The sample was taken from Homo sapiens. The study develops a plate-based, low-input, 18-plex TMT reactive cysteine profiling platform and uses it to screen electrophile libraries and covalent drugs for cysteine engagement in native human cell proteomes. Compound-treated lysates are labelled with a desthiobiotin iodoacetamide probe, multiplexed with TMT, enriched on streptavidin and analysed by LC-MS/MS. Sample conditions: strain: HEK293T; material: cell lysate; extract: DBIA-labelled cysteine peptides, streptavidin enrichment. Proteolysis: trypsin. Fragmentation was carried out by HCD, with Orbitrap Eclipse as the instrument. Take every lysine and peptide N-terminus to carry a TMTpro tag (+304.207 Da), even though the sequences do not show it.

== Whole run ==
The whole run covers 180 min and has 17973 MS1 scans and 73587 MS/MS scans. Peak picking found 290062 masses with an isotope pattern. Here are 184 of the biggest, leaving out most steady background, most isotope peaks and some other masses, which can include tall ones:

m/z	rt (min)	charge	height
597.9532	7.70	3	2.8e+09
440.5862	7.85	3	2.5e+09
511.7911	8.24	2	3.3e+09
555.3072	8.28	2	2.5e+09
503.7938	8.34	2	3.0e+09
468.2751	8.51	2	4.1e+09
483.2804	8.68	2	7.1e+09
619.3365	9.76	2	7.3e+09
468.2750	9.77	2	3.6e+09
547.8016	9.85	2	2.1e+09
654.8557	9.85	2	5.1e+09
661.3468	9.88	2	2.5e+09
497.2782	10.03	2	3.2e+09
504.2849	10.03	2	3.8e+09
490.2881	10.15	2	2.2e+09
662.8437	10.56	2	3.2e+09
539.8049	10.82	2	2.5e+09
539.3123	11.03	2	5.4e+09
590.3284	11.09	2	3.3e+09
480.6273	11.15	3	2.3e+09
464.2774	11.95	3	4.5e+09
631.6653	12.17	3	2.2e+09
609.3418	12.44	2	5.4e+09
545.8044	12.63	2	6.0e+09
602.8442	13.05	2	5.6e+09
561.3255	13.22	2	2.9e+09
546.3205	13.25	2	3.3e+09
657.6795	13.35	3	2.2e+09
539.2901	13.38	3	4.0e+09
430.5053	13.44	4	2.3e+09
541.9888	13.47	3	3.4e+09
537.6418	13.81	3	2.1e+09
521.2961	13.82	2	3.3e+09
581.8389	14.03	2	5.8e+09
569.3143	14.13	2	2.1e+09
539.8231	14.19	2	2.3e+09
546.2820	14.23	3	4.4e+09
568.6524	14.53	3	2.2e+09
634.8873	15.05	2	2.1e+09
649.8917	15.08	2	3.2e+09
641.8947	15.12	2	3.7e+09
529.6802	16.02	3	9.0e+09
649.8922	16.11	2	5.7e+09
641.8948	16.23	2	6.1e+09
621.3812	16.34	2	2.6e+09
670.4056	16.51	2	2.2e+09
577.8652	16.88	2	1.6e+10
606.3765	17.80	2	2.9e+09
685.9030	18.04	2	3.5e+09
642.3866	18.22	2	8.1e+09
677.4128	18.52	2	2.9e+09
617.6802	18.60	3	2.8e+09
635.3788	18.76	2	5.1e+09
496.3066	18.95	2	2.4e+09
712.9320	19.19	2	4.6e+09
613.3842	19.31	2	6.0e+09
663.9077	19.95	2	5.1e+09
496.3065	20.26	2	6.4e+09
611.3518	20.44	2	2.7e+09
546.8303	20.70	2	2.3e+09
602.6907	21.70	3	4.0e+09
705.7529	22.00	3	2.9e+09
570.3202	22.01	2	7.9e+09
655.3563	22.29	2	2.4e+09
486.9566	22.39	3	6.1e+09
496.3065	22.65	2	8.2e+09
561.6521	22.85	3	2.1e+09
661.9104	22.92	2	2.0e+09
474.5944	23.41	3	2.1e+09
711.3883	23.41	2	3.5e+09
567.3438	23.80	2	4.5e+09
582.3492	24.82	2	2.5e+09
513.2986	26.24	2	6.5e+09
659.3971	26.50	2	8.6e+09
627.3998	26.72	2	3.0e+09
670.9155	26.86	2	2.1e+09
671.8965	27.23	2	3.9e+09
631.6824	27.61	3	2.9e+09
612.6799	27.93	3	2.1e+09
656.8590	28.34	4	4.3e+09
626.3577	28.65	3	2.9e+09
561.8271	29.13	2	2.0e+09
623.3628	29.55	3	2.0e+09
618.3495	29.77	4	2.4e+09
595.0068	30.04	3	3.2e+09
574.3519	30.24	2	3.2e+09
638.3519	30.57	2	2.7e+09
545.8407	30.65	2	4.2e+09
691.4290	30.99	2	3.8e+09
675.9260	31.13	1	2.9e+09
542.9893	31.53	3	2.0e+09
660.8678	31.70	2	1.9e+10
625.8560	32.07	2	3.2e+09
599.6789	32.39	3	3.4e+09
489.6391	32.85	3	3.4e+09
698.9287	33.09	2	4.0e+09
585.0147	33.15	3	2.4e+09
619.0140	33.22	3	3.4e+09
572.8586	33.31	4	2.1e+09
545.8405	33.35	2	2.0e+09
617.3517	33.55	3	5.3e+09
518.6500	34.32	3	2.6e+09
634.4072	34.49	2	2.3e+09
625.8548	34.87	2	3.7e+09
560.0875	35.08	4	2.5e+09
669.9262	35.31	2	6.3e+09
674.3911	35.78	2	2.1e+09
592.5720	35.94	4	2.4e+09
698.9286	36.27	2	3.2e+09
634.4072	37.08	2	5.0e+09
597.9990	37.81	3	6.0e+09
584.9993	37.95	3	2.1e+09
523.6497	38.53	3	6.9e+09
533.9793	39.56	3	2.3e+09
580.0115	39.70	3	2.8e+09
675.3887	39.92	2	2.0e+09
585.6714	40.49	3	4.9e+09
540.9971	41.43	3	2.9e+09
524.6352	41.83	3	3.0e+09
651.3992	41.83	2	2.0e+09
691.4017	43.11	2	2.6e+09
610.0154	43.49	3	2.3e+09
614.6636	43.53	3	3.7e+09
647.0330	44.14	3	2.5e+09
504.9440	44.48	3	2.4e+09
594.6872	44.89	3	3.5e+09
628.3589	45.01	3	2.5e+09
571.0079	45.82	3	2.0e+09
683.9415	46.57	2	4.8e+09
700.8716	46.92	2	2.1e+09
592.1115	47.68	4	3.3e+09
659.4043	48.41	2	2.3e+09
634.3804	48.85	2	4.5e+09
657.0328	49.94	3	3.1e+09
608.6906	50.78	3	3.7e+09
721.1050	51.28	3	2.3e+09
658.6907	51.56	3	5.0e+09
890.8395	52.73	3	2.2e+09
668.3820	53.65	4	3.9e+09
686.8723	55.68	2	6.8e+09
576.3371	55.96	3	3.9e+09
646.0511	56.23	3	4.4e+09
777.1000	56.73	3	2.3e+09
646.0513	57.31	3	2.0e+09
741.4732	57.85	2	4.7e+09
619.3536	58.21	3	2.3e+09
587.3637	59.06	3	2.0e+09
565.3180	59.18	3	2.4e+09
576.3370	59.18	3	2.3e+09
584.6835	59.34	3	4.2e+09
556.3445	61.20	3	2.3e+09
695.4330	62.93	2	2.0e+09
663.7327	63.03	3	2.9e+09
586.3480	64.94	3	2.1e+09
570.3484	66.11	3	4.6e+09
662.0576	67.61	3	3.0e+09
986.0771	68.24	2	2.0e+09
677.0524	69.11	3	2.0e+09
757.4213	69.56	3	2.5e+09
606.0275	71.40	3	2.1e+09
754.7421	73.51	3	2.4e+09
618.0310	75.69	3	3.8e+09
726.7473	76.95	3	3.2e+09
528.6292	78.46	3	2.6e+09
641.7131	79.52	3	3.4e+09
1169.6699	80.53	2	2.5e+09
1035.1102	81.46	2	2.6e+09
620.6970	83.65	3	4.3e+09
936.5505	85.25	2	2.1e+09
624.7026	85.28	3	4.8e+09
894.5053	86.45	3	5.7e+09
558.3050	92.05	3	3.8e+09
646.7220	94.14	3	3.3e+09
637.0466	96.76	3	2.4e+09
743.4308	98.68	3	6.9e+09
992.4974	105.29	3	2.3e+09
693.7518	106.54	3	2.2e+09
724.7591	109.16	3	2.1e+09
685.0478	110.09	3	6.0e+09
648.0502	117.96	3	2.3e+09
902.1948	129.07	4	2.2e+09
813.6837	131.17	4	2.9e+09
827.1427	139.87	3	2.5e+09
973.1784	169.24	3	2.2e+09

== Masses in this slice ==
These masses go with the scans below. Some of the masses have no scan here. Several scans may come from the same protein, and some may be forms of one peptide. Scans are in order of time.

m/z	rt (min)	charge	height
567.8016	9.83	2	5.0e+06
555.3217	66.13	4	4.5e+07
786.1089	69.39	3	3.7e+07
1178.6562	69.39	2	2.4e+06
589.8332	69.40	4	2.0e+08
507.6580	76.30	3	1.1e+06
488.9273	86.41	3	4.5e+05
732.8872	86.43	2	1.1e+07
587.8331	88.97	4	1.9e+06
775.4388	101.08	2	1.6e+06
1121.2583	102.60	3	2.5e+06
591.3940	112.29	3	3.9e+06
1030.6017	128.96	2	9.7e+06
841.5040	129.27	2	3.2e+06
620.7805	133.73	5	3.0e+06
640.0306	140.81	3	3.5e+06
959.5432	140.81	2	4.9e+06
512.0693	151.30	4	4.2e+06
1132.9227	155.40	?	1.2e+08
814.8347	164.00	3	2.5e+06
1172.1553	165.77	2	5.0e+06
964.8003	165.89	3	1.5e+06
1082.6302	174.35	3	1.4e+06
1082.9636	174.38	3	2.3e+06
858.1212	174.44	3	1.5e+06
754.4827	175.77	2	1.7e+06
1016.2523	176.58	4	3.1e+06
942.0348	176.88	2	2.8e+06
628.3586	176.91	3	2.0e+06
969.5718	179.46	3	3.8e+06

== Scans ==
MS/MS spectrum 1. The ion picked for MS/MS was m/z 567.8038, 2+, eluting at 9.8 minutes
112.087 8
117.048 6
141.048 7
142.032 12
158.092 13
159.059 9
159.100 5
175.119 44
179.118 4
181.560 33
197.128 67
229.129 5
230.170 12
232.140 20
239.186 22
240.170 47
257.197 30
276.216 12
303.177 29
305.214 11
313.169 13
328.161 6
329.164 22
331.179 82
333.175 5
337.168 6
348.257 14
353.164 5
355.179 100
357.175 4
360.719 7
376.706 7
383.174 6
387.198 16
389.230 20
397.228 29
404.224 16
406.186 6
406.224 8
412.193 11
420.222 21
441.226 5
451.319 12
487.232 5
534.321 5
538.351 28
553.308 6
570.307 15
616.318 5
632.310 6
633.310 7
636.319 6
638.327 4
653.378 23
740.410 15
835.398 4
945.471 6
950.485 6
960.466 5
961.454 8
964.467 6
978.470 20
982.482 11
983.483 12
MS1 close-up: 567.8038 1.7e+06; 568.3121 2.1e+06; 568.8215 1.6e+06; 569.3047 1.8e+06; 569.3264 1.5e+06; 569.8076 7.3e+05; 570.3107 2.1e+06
Annotation: none
Possible peptides: no confident match

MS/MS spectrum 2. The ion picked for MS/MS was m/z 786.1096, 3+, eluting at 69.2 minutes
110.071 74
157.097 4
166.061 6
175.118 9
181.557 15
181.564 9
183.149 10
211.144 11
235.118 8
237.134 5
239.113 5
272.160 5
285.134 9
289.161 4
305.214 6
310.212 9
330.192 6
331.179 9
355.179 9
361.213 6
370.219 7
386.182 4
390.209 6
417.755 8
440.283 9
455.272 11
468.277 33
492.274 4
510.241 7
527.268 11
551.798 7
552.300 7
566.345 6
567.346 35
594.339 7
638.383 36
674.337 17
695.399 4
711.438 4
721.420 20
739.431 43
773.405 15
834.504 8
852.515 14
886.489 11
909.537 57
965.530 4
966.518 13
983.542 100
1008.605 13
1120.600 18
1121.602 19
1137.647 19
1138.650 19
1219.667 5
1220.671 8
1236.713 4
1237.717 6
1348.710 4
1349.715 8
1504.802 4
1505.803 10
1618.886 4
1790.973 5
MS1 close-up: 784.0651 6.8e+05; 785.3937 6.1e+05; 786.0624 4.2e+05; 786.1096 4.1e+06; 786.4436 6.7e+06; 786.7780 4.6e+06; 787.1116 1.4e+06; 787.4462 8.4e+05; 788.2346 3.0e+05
Annotation: 175.118 (y1), 289.161 (y2), 390.209 (y3), 527.268 (y4), 674.337 (y5), 773.405 (y6), 886.489 (y7), 983.542 (y8), 492.274 (y8(2+)), 1120.600 (y9), 1219.667 (y10), 1348.710 (y11), 1504.802 (y13), 468.277 (b1), 567.346 (b2), 638.383 (b3), 739.431 (b4), 852.515 (b5), 909.537 (b6), 1008.605 (b7), 1137.647 (b8), 1236.713 (b9), 510.241 (y4-NH3), 965.530 (y8-H2O), 966.518 (y8-NH3), 551.798 (y9-H2O(2+)), 721.420 (b4-H2O), 834.504 (b5-H2O), 440.283 (a1), 711.438 (a4), 157.097 (int(GV)), 183.149 (int(PL-CO)), 211.144 (int(PL)), 235.118 (int(HP)), 237.134 (int(VH)), 239.113 (int(HT)), 272.160 (int(VAT)), 285.134 (int(FH)), 310.212 (int(PLV)), 386.182 (int(FHT)), 594.339 (int(PLVFH)), 110.071 (Imm-H), 305.214 (cleaved tag), 552.300 (y9-H2O(2+) iso1), 1121.602 (y9 iso1), 1138.650 (b8 iso1)
Possible peptides:
1. YVATLGVEVHPLVFHTNR | firm, 99%
Source protein: GTP-binding nuclear protein Ran (RAN, P62826)

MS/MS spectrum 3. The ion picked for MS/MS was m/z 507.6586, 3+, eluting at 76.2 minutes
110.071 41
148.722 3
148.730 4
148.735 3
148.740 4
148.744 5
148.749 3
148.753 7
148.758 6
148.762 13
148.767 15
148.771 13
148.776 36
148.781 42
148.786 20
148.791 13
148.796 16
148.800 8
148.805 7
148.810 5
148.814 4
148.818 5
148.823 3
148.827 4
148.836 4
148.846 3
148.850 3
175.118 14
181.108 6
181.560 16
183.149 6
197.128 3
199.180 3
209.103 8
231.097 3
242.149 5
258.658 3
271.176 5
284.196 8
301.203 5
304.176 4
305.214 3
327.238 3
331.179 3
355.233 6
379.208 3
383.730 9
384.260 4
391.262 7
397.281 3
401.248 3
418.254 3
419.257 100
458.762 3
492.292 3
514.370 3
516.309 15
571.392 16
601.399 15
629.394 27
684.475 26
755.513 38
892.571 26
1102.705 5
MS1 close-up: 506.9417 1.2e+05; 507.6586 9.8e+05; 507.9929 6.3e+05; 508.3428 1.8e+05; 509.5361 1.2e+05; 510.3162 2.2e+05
Annotation: 175.118 (y1), 514.370 (y4), 571.392 (y5), 684.475 (y6), 755.513 (y7), 892.571 (y8), 1102.705 (y10), 419.257 (b1), 516.309 (b2), 629.394 (b3), 383.730 (b4(2+)), 271.176 (y2-NH3), 384.260 (y3-NH3), 391.262 (a1), 601.399 (a3), 181.108 (int(HA-CO)), 209.103 (int(HA)), 242.149 (int(AIG)), 284.196 (int(IGL)), 355.233 (int(AIGL)), 379.208 (int(HAIG)), 397.281 (int(IGLL)), 110.071 (Imm-H), 305.214 (cleaved tag)
Possible peptides:
1. NPIHAIGLLIR | firm, 99%
Source protein: Nuclear pore complex protein Nup160 (NUP160, Q12769)

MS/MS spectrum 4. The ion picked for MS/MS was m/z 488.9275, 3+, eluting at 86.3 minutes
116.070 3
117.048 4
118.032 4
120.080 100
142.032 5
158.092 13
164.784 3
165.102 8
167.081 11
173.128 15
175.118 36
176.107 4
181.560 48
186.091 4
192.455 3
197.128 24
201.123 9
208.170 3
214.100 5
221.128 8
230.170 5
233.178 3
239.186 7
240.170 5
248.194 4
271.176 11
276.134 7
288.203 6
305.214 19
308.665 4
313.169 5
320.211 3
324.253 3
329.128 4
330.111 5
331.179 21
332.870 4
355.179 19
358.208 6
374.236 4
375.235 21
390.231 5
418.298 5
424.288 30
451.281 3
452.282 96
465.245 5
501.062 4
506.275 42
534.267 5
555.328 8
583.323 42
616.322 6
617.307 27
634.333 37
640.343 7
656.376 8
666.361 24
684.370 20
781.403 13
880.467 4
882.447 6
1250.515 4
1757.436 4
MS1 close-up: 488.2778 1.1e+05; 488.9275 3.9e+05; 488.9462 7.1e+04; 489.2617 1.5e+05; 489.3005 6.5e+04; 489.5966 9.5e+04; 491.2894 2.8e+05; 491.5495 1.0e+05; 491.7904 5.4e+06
Annotation: 175.118 (y1), 288.203 (y2), 375.235 (y3), 506.275 (y4), 634.333 (y5), 781.403 (y6), 882.447 (y7), 452.282 (b1), 583.323 (b2), 684.370 (b3), 158.092 (y1-NH3), 271.176 (y2-NH3), 358.208 (y3-NH3), 616.322 (y5-H2O), 617.307 (y5-NH3), 308.665 (y5-H2O(2+)), 666.361 (b3-H2O), 424.288 (a1), 555.328 (a2), 656.376 (a3), 173.128 (int(SL-CO)), 201.123 (int(SL)), 276.134 (int(FQ)), 120.080 (Imm-F), 305.214 (cleaved tag)
Possible peptides:
1. FMTFQMSLR | firm, 99%
Source protein: Cohesin subunit SA-2 (STAG2, Q8N3U4)

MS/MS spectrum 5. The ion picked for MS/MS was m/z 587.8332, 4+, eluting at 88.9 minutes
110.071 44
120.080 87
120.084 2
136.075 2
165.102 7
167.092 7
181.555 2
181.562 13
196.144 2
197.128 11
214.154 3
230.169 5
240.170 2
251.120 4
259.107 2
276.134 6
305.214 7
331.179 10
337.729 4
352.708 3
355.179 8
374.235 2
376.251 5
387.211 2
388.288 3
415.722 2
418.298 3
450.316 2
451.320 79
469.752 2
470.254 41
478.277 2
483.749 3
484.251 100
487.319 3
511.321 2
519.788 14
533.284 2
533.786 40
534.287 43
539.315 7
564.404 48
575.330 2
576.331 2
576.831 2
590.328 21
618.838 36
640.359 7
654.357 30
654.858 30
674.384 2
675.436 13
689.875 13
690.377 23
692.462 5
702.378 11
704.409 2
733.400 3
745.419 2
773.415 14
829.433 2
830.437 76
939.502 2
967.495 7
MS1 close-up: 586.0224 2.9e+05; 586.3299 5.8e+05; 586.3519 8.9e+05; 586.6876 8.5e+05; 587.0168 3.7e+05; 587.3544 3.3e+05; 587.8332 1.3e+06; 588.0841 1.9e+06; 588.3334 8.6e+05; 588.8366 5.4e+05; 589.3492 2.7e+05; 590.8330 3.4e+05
Annotation: 451.320 (y1), 564.404 (y2), 692.462 (y3), 376.251 (b1), 539.315 (b2), 702.378 (b3), 773.415 (b4), 830.437 (b5), 967.495 (b6), 484.251 (b6(2+)), 533.786 (b7(2+)), 590.328 (b8(2+)), 618.838 (b9(2+)), 654.357 (b10(2+)), 689.875 (b11(2+)), 675.436 (y3-NH3), 511.321 (a2), 674.384 (a3), 745.419 (a4), 939.502 (a6), 276.134 (int(FQ)), 110.071 (Imm-H), 120.080 (Imm-F), 136.075 (Imm-Y), 305.214 (cleaved tag), 534.287 (b7(2+) iso1), 654.858 (b10(2+) iso1)
Possible peptides:
1. AYYAGHVLGAAMFQIK | firm, 99%
Source protein: Integrator complex subunit 11 (INTS11, Q5TA45)

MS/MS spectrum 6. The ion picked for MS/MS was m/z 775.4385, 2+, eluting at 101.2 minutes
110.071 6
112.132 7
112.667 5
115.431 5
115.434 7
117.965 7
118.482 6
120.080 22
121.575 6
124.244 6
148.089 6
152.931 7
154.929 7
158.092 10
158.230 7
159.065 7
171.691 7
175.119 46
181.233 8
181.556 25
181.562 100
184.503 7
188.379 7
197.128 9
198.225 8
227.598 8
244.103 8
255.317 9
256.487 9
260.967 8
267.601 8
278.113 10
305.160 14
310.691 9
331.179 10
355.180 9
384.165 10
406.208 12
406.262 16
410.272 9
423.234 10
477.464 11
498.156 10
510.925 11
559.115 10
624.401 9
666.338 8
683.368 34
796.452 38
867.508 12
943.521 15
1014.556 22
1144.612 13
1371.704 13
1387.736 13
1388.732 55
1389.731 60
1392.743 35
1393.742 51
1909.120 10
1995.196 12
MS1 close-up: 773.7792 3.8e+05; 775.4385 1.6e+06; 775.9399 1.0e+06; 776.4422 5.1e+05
Annotation: 175.119 (y1), 423.234 (y3), 867.508 (y7), 1144.612 (y9), 406.262 (b1), 683.368 (b3), 796.452 (b4), 943.521 (b5), 1014.556 (b6), 158.092 (y1-NH3), 305.160 (y2-NH3), 406.208 (y3-NH3), 666.338 (b3-NH3), 120.080 (Imm-F)
Possible peptides:
1. TYNIFAITFR | firm, 99%
Source protein: E3 ubiquitin-protein ligase UBR2 (UBR2, Q8IWV8)

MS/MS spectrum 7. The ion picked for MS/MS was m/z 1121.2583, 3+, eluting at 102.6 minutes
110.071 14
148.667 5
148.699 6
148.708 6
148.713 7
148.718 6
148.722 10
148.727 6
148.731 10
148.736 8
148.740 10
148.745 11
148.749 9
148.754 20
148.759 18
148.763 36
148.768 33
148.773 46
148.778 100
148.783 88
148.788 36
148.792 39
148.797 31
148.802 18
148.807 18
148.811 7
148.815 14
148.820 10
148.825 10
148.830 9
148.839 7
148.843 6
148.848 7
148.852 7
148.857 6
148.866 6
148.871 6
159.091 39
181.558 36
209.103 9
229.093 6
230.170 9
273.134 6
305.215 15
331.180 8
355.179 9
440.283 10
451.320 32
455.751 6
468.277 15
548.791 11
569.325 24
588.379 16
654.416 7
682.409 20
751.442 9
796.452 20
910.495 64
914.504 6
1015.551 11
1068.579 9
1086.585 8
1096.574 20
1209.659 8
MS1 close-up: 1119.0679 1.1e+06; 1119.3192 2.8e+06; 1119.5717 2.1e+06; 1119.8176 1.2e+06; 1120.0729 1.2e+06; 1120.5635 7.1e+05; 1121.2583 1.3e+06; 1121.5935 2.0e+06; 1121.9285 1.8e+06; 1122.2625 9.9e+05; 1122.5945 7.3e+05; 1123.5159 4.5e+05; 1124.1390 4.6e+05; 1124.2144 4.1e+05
Annotation: 451.320 (y1), 588.379 (y2), 751.442 (y3), 914.504 (y4), 1015.551 (y5), 1086.585 (y6), 468.277 (b1), 569.325 (b2), 682.409 (b3), 796.452 (b4), 910.495 (b5), 1096.574 (b6), 1209.659 (b7), 1068.579 (y6-H2O), 440.283 (a1), 654.416 (a3), 110.071 (Imm-H), 159.091 (Imm-W), 305.215 (cleaved tag)
Possible peptides:
1. YTLNNWLATVTLGQAGMHATYYHK | firm, 99%
Source protein: Mitochondrial import receptor subunit TOM40 homolog (TOMM40, O96008)

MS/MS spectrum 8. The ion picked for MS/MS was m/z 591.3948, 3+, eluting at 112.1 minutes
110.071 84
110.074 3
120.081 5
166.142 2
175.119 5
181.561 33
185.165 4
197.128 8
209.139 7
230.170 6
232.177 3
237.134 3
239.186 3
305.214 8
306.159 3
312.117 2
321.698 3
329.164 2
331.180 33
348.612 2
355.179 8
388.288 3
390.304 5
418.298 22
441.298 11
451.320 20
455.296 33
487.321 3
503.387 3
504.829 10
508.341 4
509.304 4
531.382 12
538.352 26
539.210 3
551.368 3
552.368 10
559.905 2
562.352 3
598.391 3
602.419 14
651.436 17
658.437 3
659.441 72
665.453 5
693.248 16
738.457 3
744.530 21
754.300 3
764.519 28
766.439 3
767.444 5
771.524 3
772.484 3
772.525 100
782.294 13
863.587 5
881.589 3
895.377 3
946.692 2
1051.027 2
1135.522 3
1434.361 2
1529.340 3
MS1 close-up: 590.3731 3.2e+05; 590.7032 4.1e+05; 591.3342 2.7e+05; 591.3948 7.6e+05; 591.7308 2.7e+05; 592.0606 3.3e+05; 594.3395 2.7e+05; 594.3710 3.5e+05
Annotation: 451.320 (y1), 538.352 (y2), 651.436 (y3), 764.519 (y4), 863.587 (y5), 418.298 (b1), 531.382 (b2), 602.419 (b3), 659.441 (b4), 772.525 (b5), 455.296 (b6(2+)), 504.829 (b7(2+)), 552.368 (b8-H2O(2+)), 390.304 (a1), 503.387 (a2), 744.530 (a5), 209.139 (int(HV-CO)), 237.134 (int(HV)), 110.071 (Imm-H), 305.214 (cleaved tag)
Possible peptides:
1. LLAGLHVLLSK | firm, 99%
Source protein: E3 ubiquitin-protein ligase UBR2 (UBR2, Q8IWV8)

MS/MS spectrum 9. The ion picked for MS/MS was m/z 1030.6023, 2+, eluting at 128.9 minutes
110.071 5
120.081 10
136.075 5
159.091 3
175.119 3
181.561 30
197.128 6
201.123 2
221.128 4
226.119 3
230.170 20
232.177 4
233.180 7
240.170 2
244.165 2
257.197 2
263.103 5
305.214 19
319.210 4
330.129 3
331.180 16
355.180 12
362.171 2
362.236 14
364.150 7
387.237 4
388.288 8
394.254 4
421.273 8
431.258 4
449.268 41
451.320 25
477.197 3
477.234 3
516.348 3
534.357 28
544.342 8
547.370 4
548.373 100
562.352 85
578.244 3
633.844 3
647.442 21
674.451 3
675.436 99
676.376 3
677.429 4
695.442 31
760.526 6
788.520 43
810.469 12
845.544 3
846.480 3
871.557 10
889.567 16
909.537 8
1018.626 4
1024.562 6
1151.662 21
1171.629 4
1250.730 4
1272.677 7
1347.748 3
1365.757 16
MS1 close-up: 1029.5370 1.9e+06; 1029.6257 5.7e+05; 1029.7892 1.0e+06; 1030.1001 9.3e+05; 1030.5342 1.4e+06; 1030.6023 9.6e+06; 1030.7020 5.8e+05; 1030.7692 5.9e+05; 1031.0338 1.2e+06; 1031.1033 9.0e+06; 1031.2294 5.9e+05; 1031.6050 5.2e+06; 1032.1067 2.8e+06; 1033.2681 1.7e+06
Annotation: 451.320 (y1), 548.373 (y2), 695.442 (y3), 810.469 (y4), 909.537 (y5), 1024.562 (y6), 1171.629 (y7), 1272.677 (y8), 362.236 (b1), 449.268 (b2), 562.352 (b3), 675.436 (b4), 788.520 (b5), 889.567 (b6), 1151.662 (b8), 1250.730 (b9), 1365.757 (b10), 677.429 (y3-H2O), 431.258 (b2-H2O), 544.342 (b3-H2O), 871.557 (b6-H2O), 1018.626 (b7-H2O), 1347.748 (b10-H2O), 421.273 (a2), 534.357 (a3), 647.442 (a4), 760.526 (a5), 201.123 (int(SL)), 263.103 (int(FD)), 330.129 (int(DVD)), 362.171 (int(FDV)), 364.150 (int(TFD)), 477.197 (int(FDVD)), 477.234 (int(ITFD)), 120.081 (Imm-F), 305.214 (cleaved tag)
Possible peptides:
1. GSLIITFDVDFPK | firm, 99%
Source protein: DnaJ homolog subfamily B member 11 (DNAJB11, Q9UBS4)

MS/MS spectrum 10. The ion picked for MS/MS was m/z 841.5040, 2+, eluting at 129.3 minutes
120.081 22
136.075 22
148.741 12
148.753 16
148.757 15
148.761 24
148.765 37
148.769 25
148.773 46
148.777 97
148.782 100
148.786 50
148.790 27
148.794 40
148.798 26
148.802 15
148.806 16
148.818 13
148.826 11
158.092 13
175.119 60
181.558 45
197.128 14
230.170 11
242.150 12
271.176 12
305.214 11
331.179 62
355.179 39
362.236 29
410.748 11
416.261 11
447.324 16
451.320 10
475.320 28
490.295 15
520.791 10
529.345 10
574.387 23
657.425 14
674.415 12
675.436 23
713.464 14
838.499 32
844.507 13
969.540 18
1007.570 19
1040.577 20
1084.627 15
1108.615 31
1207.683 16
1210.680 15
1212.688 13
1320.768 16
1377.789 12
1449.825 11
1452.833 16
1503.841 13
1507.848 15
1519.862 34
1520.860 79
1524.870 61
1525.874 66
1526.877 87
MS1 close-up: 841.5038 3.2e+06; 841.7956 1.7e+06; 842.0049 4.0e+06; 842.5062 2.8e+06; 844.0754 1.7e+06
Annotation: 175.119 (y1), 529.345 (y5), 713.464 (y7), 844.507 (y8), 1007.570 (y9), 1108.615 (y10), 1207.683 (y11), 1320.768 (y12), 362.236 (b1), 475.320 (b2), 574.387 (b3), 675.436 (b4), 838.499 (b5), 969.540 (b6), 1040.577 (b7), 1210.680 (b9), 158.092 (y1-NH3), 271.176 (y2-NH3), 657.425 (b4-H2O), 447.324 (a2), 242.150 (int(ALG)), 136.075 (Imm-Y), 305.214 (cleaved tag)
Possible peptides:
1. GLVTYMALGLALR | firm, 99%
Source protein: CCR4-NOT transcription complex subunit 1 (CNOT1, A5YKK6)

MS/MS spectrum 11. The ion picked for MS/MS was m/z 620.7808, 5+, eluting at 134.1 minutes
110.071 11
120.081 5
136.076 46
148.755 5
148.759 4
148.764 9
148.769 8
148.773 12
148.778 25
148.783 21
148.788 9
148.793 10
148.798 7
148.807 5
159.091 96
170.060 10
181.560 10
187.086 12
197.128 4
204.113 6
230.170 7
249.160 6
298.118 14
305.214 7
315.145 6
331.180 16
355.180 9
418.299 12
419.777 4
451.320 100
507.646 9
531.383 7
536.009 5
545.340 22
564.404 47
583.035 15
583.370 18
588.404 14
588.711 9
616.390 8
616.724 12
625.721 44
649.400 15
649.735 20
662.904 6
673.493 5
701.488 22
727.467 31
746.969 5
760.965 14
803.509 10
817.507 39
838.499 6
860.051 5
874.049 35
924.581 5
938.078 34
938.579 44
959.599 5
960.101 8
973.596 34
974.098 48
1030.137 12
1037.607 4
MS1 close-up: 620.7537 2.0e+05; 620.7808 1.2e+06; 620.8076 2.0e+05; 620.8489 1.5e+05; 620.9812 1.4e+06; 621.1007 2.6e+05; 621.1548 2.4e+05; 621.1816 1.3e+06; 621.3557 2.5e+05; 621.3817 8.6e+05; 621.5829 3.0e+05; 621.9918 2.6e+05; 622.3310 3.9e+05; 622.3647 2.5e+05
Annotation: 451.320 (y1), 564.404 (y2), 727.467 (y3), 418.299 (b1), 531.383 (b2), 588.404 (b3), 701.488 (b4), 419.777 (b5(2+)), 662.904 (b9(2+)), 760.965 (b11(2+)), 507.646 (b11(3+)), 817.507 (b12(2+)), 545.340 (b12(3+)), 874.049 (b13(2+)), 583.035 (b13(3+)), 938.078 (b14(2+)), 625.721 (b14(3+)), 973.596 (b15(2+)), 649.400 (b15(3+)), 1030.137 (b16(2+)), 838.499 (y4-NH3), 673.493 (a4), 197.128 (int(PV)), 315.145 (int(WQ)), 110.071 (Imm-H), 136.076 (Imm-Y), 159.091 (Imm-W), 305.214 (cleaved tag), 583.370 (b13(3+) iso1), 649.735 (b15(3+) iso1), 938.579 (b14(2+) iso1), 974.098 (b15(2+) iso1)
Possible peptides:
1. LLGIHTQTRPVIIQALWQYIK | firm, 99%
Source protein: SWI/SNF-related matrix-associated actin-dependent regulator of chromatin subfamily D member 1 (SMARCD1, Q96GM5)

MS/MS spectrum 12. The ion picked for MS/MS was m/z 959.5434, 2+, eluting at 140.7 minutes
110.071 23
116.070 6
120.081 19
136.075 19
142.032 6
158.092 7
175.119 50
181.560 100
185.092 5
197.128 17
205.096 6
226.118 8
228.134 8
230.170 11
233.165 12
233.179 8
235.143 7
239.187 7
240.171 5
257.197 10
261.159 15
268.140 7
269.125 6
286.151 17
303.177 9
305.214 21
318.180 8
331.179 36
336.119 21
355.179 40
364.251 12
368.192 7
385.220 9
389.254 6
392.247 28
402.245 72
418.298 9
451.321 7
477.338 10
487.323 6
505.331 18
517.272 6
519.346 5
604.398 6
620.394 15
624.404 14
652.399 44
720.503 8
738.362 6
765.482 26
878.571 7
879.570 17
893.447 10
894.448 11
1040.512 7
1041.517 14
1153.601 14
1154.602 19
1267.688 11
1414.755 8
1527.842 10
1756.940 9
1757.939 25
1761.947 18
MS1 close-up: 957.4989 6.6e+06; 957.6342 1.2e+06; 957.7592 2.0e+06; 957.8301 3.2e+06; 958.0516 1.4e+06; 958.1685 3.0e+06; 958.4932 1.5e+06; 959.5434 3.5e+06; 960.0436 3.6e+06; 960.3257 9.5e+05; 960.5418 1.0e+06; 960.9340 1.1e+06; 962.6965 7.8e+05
Annotation: 175.119 (y1), 303.177 (y2), 402.245 (y3), 517.272 (y4), 893.447 (y8), 1040.512 (y9), 1153.601 (y10), 392.247 (b1), 505.331 (b2), 652.399 (b3), 765.482 (b4), 878.571 (b5), 158.092 (y1-NH3), 286.151 (y2-NH3), 385.220 (y3-NH3), 487.323 (b2-H2O), 364.251 (a1), 477.338 (a2), 624.404 (a3), 205.096 (int(FG)), 228.134 (int(VQ)), 233.165 (int(LF-CO)), 261.159 (int(LF)), 318.180 (int(LFG)), 336.119 (int(YGD)), 120.081 (Imm-F), 136.075 (Imm-Y), 305.214 (cleaved tag), 1154.602 (y10 iso1)
Possible peptides:
1. SLFILFGVYGDVQR | firm, 99%
Source protein: Polypyrimidine tract-binding protein 1 (PTBP1, P26599)

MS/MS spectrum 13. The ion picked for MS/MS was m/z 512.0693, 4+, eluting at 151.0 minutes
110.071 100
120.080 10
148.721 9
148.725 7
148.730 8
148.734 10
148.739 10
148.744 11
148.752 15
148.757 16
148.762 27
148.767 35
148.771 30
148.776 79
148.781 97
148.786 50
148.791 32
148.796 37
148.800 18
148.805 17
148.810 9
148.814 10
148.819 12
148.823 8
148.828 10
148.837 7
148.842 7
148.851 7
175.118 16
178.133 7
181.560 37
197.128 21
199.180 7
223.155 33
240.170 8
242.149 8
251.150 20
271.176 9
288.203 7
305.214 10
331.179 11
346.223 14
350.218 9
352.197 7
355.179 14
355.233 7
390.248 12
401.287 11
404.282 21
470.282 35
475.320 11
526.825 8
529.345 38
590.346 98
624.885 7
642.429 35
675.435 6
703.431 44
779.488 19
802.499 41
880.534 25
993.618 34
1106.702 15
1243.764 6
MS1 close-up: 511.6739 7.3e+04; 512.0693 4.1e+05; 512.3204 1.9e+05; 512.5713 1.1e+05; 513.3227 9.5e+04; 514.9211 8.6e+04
Annotation: 175.118 (y1), 288.203 (y2), 401.287 (y3), 529.345 (y4), 642.429 (y5), 779.488 (y6), 390.248 (y6(2+)), 880.534 (y7), 993.618 (y8), 1106.702 (y9), 1243.764 (y10), 404.282 (b1), 475.320 (b2), 590.346 (b3), 703.431 (b4), 802.499 (b5), 470.282 (b6(2+)), 526.825 (b7(2+)), 271.176 (y2-NH3), 624.885 (b9-H2O(2+)), 675.435 (a4), 223.155 (int(HI-CO)), 242.149 (int(LQ)), 251.150 (int(HI)), 350.218 (int(LVH)), 352.197 (int(LTH)), 355.233 (int(LQL)), 110.071 (Imm-H), 305.214 (cleaved tag)
Possible peptides:
1. VADLVHILTHLQLLR | firm, 99%
Source protein: Interleukin-1 receptor-associated kinase 1 (IRAK1, P51617)

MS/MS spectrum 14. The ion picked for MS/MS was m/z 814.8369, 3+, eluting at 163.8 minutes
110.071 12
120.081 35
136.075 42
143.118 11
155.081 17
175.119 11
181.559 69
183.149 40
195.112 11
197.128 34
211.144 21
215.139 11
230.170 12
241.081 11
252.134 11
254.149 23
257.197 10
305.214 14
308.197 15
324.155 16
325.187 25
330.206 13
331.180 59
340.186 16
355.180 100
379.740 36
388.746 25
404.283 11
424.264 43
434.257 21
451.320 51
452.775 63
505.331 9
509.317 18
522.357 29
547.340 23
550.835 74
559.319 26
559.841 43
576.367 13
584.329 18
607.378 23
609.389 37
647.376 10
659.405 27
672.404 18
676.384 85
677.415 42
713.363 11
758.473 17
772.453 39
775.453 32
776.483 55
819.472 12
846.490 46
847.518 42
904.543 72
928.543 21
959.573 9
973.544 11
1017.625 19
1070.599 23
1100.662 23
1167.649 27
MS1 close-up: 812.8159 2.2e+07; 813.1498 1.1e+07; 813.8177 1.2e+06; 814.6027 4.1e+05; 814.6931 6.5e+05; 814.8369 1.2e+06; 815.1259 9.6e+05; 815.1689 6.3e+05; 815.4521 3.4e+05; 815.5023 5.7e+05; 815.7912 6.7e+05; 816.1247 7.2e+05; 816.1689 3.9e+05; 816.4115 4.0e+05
Annotation: 451.320 (y1), 522.357 (y2), 609.389 (y3), 772.453 (y4), 928.543 (y6), 404.283 (b1), 505.331 (b2), 576.367 (b3), 677.415 (b4), 776.483 (b5), 847.518 (b6), 904.543 (b7), 1017.625 (b8), 659.405 (b4-H2O), 758.473 (b5-H2O), 1100.662 (b9-H2O), 136.075 (Imm-Y), 305.214 (cleaved tag)
Possible peptides:
1. VTATVAGLTLLAVGVYSAK | firm, 99%
Source protein: ATPase family AAA domain-containing protein 3A (ATAD3A, Q9NVI7) (or a close relative)

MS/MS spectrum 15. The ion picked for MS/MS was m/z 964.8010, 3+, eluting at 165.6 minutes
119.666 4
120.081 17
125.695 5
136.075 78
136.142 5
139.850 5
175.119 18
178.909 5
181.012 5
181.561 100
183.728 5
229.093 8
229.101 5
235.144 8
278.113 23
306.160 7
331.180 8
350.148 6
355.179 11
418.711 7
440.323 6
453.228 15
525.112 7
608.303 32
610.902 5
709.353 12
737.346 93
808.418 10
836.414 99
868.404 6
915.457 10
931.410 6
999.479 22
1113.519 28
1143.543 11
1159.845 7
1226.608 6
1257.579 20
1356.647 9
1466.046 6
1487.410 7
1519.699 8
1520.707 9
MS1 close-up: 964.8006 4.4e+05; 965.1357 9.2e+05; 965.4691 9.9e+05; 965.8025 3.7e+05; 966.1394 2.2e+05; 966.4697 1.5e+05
Annotation: 175.119 (y1), 306.160 (y2), 453.228 (y3), 915.457 (y6), 1143.543 (y8), 1257.579 (y9), 1356.647 (y10), 1519.699 (y11), 608.303 (b3), 737.346 (b4), 836.414 (b5), 999.479 (b6), 1113.519 (b7), 1226.608 (b8), 709.353 (a4), 808.418 (a5), 229.093 (int(NN)), 278.113 (int(YN)), 350.148 (int(WY)), 120.081 (Imm-F), 136.075 (Imm-Y), 1520.707 (y11 iso1)
Possible peptides:
1. GMDEVYNLFYVNNNWYIFMR | firm, 99%
Source protein: Paired amphipathic helix protein Sin3a (SIN3A, Q96ST3)

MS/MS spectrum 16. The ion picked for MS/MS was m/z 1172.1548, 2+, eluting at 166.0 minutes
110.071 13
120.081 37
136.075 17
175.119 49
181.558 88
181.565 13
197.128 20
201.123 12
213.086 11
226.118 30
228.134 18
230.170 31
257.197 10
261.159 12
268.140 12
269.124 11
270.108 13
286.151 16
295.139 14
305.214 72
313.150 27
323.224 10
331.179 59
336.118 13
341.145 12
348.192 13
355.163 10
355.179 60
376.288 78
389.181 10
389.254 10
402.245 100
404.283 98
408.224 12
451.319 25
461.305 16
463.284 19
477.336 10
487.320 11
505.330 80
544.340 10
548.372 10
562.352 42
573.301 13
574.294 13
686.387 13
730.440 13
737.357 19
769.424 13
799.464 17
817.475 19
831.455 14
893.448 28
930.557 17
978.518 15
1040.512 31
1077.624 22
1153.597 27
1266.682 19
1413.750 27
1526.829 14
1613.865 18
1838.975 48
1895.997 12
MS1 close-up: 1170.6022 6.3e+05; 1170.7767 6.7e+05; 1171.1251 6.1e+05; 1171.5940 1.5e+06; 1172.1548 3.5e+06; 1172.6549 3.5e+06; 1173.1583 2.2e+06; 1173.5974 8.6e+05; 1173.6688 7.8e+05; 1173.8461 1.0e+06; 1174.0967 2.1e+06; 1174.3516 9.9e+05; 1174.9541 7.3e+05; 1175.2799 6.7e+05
Compared with scan 12, this peptide measures about 425.22 Da heavier. The peaks in common include scan 12's y1, y3, y8, y9 and y10. Moved by the same mass: that scan's b1 to 817.475 (b5 here), b2 to 930.557 (b6 here), b3 to 1077.624 (b7 here).
Annotation: 175.119 (y1), 402.245 (y3), 574.294 (y5), 737.357 (y6), 893.448 (y8), 1040.512 (y9), 1153.597 (y10), 1266.682 (y11), 1413.750 (y12), 1526.829 (y13), 1613.865 (y14), 1838.975 (y16), 404.283 (b1), 505.330 (b2), 730.440 (b4), 817.475 (b5), 930.557 (b6), 1077.624 (b7), 286.151 (y2-NH3), 487.320 (b2-H2O), 799.464 (b5-H2O), 376.288 (a1), 477.336 (a2), 201.123 (int(SL)), 226.118 (int(PQ)), 228.134 (int(VQ)), 261.159 (int(LF)), 295.139 (int(PQS-H2O)), 313.150 (int(PQS)), 336.118 (int(YGD)), 348.192 (int(SLF)), 573.301 (int(PQSLF)), 686.387 (int(PQSLFI)), 120.081 (Imm-F), 136.075 (Imm-Y), 305.214 (cleaved tag)
Possible peptides:
1. VTPQSLFILFGVYGDVQR | firm, 99%
Source protein: Polypyrimidine tract-binding protein 1 (PTBP1, P26599)

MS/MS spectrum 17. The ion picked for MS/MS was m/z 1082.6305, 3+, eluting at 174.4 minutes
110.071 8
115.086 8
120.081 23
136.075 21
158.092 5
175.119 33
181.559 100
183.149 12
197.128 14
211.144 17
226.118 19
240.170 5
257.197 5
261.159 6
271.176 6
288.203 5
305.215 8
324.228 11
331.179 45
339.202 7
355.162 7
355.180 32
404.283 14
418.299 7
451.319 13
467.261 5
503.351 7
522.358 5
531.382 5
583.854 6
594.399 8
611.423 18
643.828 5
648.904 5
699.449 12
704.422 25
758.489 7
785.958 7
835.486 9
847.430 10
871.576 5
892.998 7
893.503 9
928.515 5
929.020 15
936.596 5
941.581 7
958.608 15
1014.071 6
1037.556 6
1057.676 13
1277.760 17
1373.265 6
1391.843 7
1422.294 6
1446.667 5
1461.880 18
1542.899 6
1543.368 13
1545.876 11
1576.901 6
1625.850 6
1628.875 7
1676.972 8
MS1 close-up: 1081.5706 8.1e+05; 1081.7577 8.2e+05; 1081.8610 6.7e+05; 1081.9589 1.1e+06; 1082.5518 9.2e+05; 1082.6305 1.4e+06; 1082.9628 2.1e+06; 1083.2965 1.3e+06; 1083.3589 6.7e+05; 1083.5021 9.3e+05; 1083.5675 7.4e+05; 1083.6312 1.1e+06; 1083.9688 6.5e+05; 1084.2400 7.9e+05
Annotation: 175.119 (y1), 288.203 (y2), 611.423 (y5), 758.489 (y6), 871.576 (y7), 958.608 (y8), 1057.676 (y9), 1277.760 (y11), 1461.880 (y13), 1576.901 (y14), 404.283 (b1), 503.351 (b2), 941.581 (b6), 583.854 (b8(2+)), 704.422 (b10(2+)), 785.958 (b11(2+)), 835.486 (b12(2+)), 892.998 (b13(2+)), 928.515 (b14(2+)), 158.092 (y1-NH3), 271.176 (y2-NH3), 594.399 (y5-NH3), 699.449 (b4-NH3), 324.228 (int(PLL)), 339.202 (int(PQL)), 467.261 (int(QPQL)), 120.081 (Imm-F), 136.075 (Imm-Y), 305.215 (cleaved tag), 893.503 (b13(2+) iso1)
Possible peptides:
1. VVGRPQPQLQYVDALGYVSLFPLLLR | firm, 99%
Source protein: Mannosyl-oligosaccharide glucosidase (MOGS, Q13724)

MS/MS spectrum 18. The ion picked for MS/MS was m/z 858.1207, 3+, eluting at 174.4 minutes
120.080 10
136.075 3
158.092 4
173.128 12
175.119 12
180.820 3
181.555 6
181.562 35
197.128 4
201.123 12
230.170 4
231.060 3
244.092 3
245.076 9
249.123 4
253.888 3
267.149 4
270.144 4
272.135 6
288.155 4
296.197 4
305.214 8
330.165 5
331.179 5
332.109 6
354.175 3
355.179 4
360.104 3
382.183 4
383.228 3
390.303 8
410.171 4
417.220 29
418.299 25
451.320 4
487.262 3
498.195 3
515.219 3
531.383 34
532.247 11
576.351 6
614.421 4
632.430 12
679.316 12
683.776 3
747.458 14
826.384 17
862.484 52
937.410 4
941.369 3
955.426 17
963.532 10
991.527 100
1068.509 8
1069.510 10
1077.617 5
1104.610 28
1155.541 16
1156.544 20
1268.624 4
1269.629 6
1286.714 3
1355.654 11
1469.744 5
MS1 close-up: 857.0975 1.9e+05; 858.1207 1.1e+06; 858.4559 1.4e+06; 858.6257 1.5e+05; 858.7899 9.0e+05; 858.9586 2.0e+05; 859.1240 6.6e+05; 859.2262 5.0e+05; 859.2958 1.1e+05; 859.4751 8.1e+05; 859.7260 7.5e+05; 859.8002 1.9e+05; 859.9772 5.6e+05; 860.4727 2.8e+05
Annotation: 175.119 (y1), 417.220 (y3), 532.247 (y4), 679.316 (y5), 826.384 (y6), 955.426 (y7), 1068.509 (y8), 1155.541 (y9), 1268.624 (y10), 1355.654 (y11), 418.299 (b1), 531.383 (b2), 632.430 (b3), 747.458 (b4), 862.484 (b5), 991.527 (b6), 1104.610 (b7), 158.092 (y1-NH3), 272.135 (y2-NH3), 515.219 (y4-NH3), 937.410 (y7-H2O), 1069.510 (y18-NH3(2+)), 614.421 (b3-H2O), 1286.714 (b9-H2O), 390.303 (a1), 963.532 (a6), 173.128 (int(IS-CO)), 201.123 (int(IS)), 231.060 (int(DD)), 244.092 (int(DQ)), 245.076 (int(DE)), 270.144 (int(SLS-H2O)), 288.155 (int(SLS)), 330.165 (int(ITD)), 332.109 (int(TDD)), 360.104 (int(DDE)), 410.171 (int(FFD)), 120.080 (Imm-F), 305.214 (cleaved tag), 1156.544 (y9 iso1), 1269.629 (y10 iso1)
Possible peptides:
1. IITDDEIISLSIEFFDQNR | firm, 99%
Source protein: Polycomb complex protein BMI-1 (BMI1, P35226)

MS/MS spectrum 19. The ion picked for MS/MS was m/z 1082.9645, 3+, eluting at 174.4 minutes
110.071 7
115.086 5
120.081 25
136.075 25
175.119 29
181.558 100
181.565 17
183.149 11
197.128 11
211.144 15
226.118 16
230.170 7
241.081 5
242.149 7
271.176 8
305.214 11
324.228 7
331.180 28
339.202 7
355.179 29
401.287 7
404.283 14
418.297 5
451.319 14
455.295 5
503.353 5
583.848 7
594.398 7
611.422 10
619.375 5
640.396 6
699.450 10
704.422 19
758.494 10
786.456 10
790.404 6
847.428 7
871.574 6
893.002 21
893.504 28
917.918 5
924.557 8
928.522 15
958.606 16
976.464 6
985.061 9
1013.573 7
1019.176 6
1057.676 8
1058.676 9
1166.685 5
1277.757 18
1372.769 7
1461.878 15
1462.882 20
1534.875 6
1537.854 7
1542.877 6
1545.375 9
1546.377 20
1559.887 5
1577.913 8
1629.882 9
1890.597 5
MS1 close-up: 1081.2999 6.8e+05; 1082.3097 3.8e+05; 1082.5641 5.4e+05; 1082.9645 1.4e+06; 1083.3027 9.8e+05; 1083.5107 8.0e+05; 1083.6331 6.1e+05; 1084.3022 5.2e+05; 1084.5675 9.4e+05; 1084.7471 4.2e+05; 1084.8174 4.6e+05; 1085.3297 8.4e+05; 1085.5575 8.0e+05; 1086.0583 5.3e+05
Annotation: 175.119 (y1), 401.287 (y3), 611.422 (y5), 758.494 (y6), 871.574 (y7), 958.606 (y8), 1057.676 (y9), 1277.757 (y11), 1461.878 (y13), 404.283 (b1), 503.353 (b2), 1166.685 (b8), 583.848 (b8(2+)), 640.396 (b9(2+)), 704.422 (b10(2+)), 893.002 (b13(2+)), 928.522 (b14(2+)), 985.061 (b15(2+)), 1013.573 (b16(2+)), 271.176 (y2-NH3), 594.398 (y5-NH3), 1559.887 (y14-NH3), 699.450 (b4-NH3), 924.557 (b6-NH3), 242.149 (int(ALG)), 324.228 (int(PLL)), 339.202 (int(PQL)), 120.081 (Imm-F), 136.075 (Imm-Y), 305.214 (cleaved tag), 893.504 (b13(2+) iso1), 1058.676 (y9 iso1), 1462.882 (y13 iso1)
Possible peptides:
1. VVGRPQPQLQYVDALGYVSLFPLLLR isolated at M+1 | firm, 99%
Source protein: Mannosyl-oligosaccharide glucosidase (MOGS, Q13724)

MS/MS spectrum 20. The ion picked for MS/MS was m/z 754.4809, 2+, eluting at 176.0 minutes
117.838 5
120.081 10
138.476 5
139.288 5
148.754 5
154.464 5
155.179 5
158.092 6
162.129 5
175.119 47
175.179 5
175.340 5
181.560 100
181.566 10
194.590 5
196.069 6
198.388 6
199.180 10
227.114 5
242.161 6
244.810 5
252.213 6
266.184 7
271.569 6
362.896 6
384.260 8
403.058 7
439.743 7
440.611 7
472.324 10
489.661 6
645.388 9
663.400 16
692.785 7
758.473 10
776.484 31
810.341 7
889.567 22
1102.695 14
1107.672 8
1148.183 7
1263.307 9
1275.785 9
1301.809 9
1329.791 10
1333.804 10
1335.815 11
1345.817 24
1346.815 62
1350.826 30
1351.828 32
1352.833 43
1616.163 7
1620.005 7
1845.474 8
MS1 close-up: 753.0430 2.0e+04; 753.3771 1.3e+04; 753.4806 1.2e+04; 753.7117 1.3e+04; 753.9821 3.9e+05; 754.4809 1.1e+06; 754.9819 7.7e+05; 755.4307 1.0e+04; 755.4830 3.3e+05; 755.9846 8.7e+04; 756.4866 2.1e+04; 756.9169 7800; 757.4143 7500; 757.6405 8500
Annotation: 175.119 (y1), 472.324 (y4), 1102.695 (y10), 663.400 (b4), 776.484 (b5), 889.567 (b6), 1107.672 (b8), 158.092 (y1-NH3), 384.260 (y3-NH3), 645.388 (b4-H2O), 758.473 (b5-H2O), 120.081 (Imm-F)
Possible peptides:
1. TGLSLLFALLR | firm, 99%
Source protein: Probable E3 ubiquitin-protein ligase HERC1 (HERC1, Q15751)

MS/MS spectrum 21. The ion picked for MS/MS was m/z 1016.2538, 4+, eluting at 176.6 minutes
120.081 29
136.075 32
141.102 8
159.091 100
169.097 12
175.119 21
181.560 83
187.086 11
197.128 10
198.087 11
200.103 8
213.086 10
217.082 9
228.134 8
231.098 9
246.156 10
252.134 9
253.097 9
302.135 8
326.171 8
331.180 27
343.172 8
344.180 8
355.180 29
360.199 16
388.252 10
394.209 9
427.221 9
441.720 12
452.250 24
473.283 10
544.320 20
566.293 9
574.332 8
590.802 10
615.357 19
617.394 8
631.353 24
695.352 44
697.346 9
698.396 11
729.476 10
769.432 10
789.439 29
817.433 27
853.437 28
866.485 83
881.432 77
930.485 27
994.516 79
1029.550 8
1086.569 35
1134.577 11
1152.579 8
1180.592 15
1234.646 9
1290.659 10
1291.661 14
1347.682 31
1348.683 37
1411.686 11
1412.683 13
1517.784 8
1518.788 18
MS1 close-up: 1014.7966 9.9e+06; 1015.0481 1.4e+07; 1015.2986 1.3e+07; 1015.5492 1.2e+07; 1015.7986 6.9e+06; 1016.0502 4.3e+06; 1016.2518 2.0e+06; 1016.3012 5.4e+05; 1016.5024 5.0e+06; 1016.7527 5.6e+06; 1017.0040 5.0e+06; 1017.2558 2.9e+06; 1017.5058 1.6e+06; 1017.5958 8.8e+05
Annotation: 175.119 (y1), 246.156 (y2), 360.199 (y3), 473.283 (y4), 544.320 (y5), 615.357 (y6), 930.485 (y9), 1411.686 (y14), 452.250 (b1), 695.352 (b3), 881.432 (b4), 994.516 (b5), 1180.592 (b6), 343.172 (y3-NH3), 698.396 (y7-CH4SO), 769.432 (y8-CH4SO), 866.485 (y9-CH4SO), 1029.550 (y10-CH4SO), 1086.569 (y11-CH4SO), 1290.659 (y13-CH4SO), 1347.682 (y14-CH4SO), 1517.784 (y16-CH4SO), 574.332 (b2-CH4SO), 631.353 (b3-CH4SO), 817.433 (b4-CH4SO), 853.437 (a4), 141.102 (int(PA-CO)), 169.097 (int(PA)), 200.103 (int(AQ)), 213.086 (int(TE-H2O)), 217.082 (int(SE)), 228.134 (int(IN)), 231.098 (int(TE)), 302.135 (int(TEA)), 326.171 (int(LET-H2O)), 344.180 (int(LET)), 120.081 (Imm-F), 136.075 (Imm-Y), 159.091 (Imm-W), 1291.661 (y13-CH4SO iso1), 1348.683 (y14-CH4SO iso1), 1412.683 (y14 iso1)
Possible peptides:
1. M(+15.99)WGWLWTEAGAQSELETALGIGGFGYPAM(+15.99)AAINAR | good, 85%
2. M(+15.99)WGWLWTEAGAQSELETALGIGGFGYP(+15.99)AMAAINAR | speculative, 5%
Source protein: Protein disulfide-isomerase A6 (PDIA6, Q15084)

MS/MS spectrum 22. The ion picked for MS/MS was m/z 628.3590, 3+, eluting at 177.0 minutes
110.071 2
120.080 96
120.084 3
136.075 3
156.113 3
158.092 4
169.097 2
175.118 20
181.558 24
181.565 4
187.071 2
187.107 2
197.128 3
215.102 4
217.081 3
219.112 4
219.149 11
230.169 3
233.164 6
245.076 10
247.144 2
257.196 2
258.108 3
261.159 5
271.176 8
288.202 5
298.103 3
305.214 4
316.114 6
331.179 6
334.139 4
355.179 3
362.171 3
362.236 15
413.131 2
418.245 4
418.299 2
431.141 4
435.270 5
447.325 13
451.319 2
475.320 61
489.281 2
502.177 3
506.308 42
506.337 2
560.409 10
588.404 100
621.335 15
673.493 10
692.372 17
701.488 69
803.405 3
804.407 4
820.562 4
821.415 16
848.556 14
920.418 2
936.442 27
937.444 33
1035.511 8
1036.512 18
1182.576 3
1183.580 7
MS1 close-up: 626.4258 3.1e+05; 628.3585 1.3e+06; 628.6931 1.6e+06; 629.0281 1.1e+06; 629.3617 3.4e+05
Annotation: 175.118 (y1), 288.202 (y2), 435.270 (y3), 506.308 (y4), 621.335 (y5), 692.372 (y6), 821.415 (y7), 936.442 (y8), 1035.511 (y9), 1182.576 (y10), 362.236 (b1), 475.320 (b2), 588.404 (b3), 701.488 (b4), 848.556 (b5), 158.092 (y1-NH3), 271.176 (y2-NH3), 418.245 (y3-NH3), 489.281 (y4-NH3), 803.405 (y7-H2O), 447.325 (a2), 560.409 (a3), 673.493 (a4), 820.562 (a5), 187.071 (int(AD)), 187.107 (int(VD-CO)), 215.102 (int(VD)), 217.081 (int(DE-CO)), 219.112 (int(AF)), 219.149 (int(FV-CO)), 233.164 (int(LF-CO)), 245.076 (int(DE)), 247.144 (int(FV)), 258.108 (int(ADA)), 261.159 (int(LF)), 298.103 (int(DEA-H2O)), 316.114 (int(DEA)), 334.139 (int(DAF)), 362.171 (int(FVD)), 431.141 (int(DEAD)), 120.080 (Imm-F), 305.214 (cleaved tag), 937.444 (y8 iso1)
Possible peptides:
1. GLLLFVDEADAFLR | firm, 99%
Source protein: ATPase family AAA domain-containing protein 3A (ATAD3A, Q9NVI7) (or a close relative)

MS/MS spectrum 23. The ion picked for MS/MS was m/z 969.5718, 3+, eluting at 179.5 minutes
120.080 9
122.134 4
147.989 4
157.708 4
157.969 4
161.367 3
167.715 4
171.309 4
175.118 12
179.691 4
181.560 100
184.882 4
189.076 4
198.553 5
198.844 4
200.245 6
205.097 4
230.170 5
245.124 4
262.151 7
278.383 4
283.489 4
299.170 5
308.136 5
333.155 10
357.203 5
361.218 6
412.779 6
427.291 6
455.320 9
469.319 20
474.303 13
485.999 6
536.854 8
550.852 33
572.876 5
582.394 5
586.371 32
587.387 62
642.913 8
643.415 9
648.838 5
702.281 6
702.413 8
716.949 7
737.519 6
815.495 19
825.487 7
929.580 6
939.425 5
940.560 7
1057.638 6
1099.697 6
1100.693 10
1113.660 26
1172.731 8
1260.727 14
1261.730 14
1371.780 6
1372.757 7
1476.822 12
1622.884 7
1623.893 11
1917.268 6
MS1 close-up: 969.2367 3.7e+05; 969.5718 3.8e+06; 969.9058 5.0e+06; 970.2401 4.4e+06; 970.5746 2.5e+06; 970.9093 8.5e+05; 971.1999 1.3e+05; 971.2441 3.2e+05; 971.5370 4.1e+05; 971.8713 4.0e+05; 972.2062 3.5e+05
Annotation: 175.118 (y1), 262.151 (y2), 361.218 (y3), 474.303 (y4), 587.387 (y5), 702.413 (y6), 815.495 (y7), 1113.660 (y10), 1260.727 (y11), 1622.884 (y14), 737.519 (b1), 412.779 (b2(2+)), 469.319 (b3(2+)), 1100.693 (b4), 550.852 (b4(2+)), 586.371 (b5(2+)), 642.913 (b6(2+)), 245.124 (y2-NH3), 205.097 (int(FG)), 299.170 (int(GQI)), 333.155 (int(QFG)), 120.080 (Imm-F), 643.415 (b6(2+) iso1), 1261.730 (y11 iso1), 1623.893 (y14 iso1)
Possible peptides:
1. KSLYAIFSQFGQILDILVSR | firm, 99%
Source protein: U1 small nuclear ribonucleoprotein A (SNRPA, P09012)

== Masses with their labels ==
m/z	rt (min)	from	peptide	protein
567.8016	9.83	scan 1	not assigned	-
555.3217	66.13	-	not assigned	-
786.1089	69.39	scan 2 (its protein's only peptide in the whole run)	YVATLGVEVHPLVFHTNR	RAN (rests on one peptide)
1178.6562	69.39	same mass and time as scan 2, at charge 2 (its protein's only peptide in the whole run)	YVATLGVEVHPLVFHTNR	RAN (rests on one peptide)
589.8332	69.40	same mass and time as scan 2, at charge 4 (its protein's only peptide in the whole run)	YVATLGVEVHPLVFHTNR	RAN (rests on one peptide)
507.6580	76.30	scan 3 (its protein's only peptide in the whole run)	NPIHAIGLLIR	NUP160 (rests on one peptide)
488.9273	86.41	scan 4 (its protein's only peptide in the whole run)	FMTFQMSLR	STAG2 (rests on one peptide)
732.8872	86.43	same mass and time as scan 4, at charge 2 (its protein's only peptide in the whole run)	FMTFQMSLR	STAG2 (rests on one peptide)
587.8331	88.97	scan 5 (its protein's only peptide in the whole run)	AYYAGHVLGAAMFQIK	INTS11 (rests on one peptide)
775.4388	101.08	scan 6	TYNIFAITFR	UBR2
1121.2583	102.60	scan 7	YTLNNWLATVTLGQAGMHATYYHK	TOMM40
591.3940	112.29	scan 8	LLAGLHVLLSK	UBR2
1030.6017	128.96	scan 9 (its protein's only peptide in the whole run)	GSLIITFDVDFPK	DNAJB11 (rests on one peptide)
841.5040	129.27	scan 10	GLVTYMALGLALR	CNOT1
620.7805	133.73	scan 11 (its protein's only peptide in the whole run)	LLGIHTQTRPVIIQALWQYIK	SMARCD1 (rests on one peptide)
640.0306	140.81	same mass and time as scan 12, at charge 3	SLFILFGVYGDVQR	PTBP1
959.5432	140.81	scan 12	SLFILFGVYGDVQR	PTBP1
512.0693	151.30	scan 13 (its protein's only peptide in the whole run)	VADLVHILTHLQLLR	IRAK1 (rests on one peptide)
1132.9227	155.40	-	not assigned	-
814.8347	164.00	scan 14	VTATVAGLTLLAVGVYSAK	ATAD3A (or a close relative)
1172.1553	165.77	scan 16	VTPQSLFILFGVYGDVQR	PTBP1
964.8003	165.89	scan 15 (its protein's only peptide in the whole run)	GMDEVYNLFYVNNNWYIFMR	SIN3A (rests on one peptide)
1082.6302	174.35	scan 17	VVGRPQPQLQYVDALGYVSLFPLLLR	MOGS
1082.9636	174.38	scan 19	VVGRPQPQLQYVDALGYVSLFPLLLR isolated at M+1	MOGS
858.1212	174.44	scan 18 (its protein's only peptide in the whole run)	IITDDEIISLSIEFFDQNR	BMI1 (rests on one peptide)
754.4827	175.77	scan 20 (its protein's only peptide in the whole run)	TGLSLLFALLR	HERC1 (rests on one peptide)
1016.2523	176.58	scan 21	M(+15.99)WGWLWTEAGAQSELETALGIGGFGYPAM(+15.99)AAINAR (site uncertain)	PDIA6
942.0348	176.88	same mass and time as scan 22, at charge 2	GLLLFVDEADAFLR	ATAD3A (or a close relative)
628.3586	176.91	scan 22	GLLLFVDEADAFLR	ATAD3A (or a close relative)
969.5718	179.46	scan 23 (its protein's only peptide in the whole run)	KSLYAIFSQFGQILDILVSR	SNRPA (rests on one peptide)

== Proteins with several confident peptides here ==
- Scans 6 and 8: 2 peptides of E3 ubiquitin-protein ligase UBR2 (UBR2, Q8IWV8). These scans cover residues 191-200 and 617-627 of its 1755 residues.
- Scans 12 and 16: 2 peptides of Polypyrimidine tract-binding protein 1 (PTBP1, P26599). These scans cover residues 375-392 of its 557 residues.
- Scans 14 and 22: 2 peptides of ATPase family AAA domain-containing protein 3A (ATAD3A, Q9NVI7). These scans cover residues 247-265 and 405-418 of its 586 residues. Each could also come from a close relative.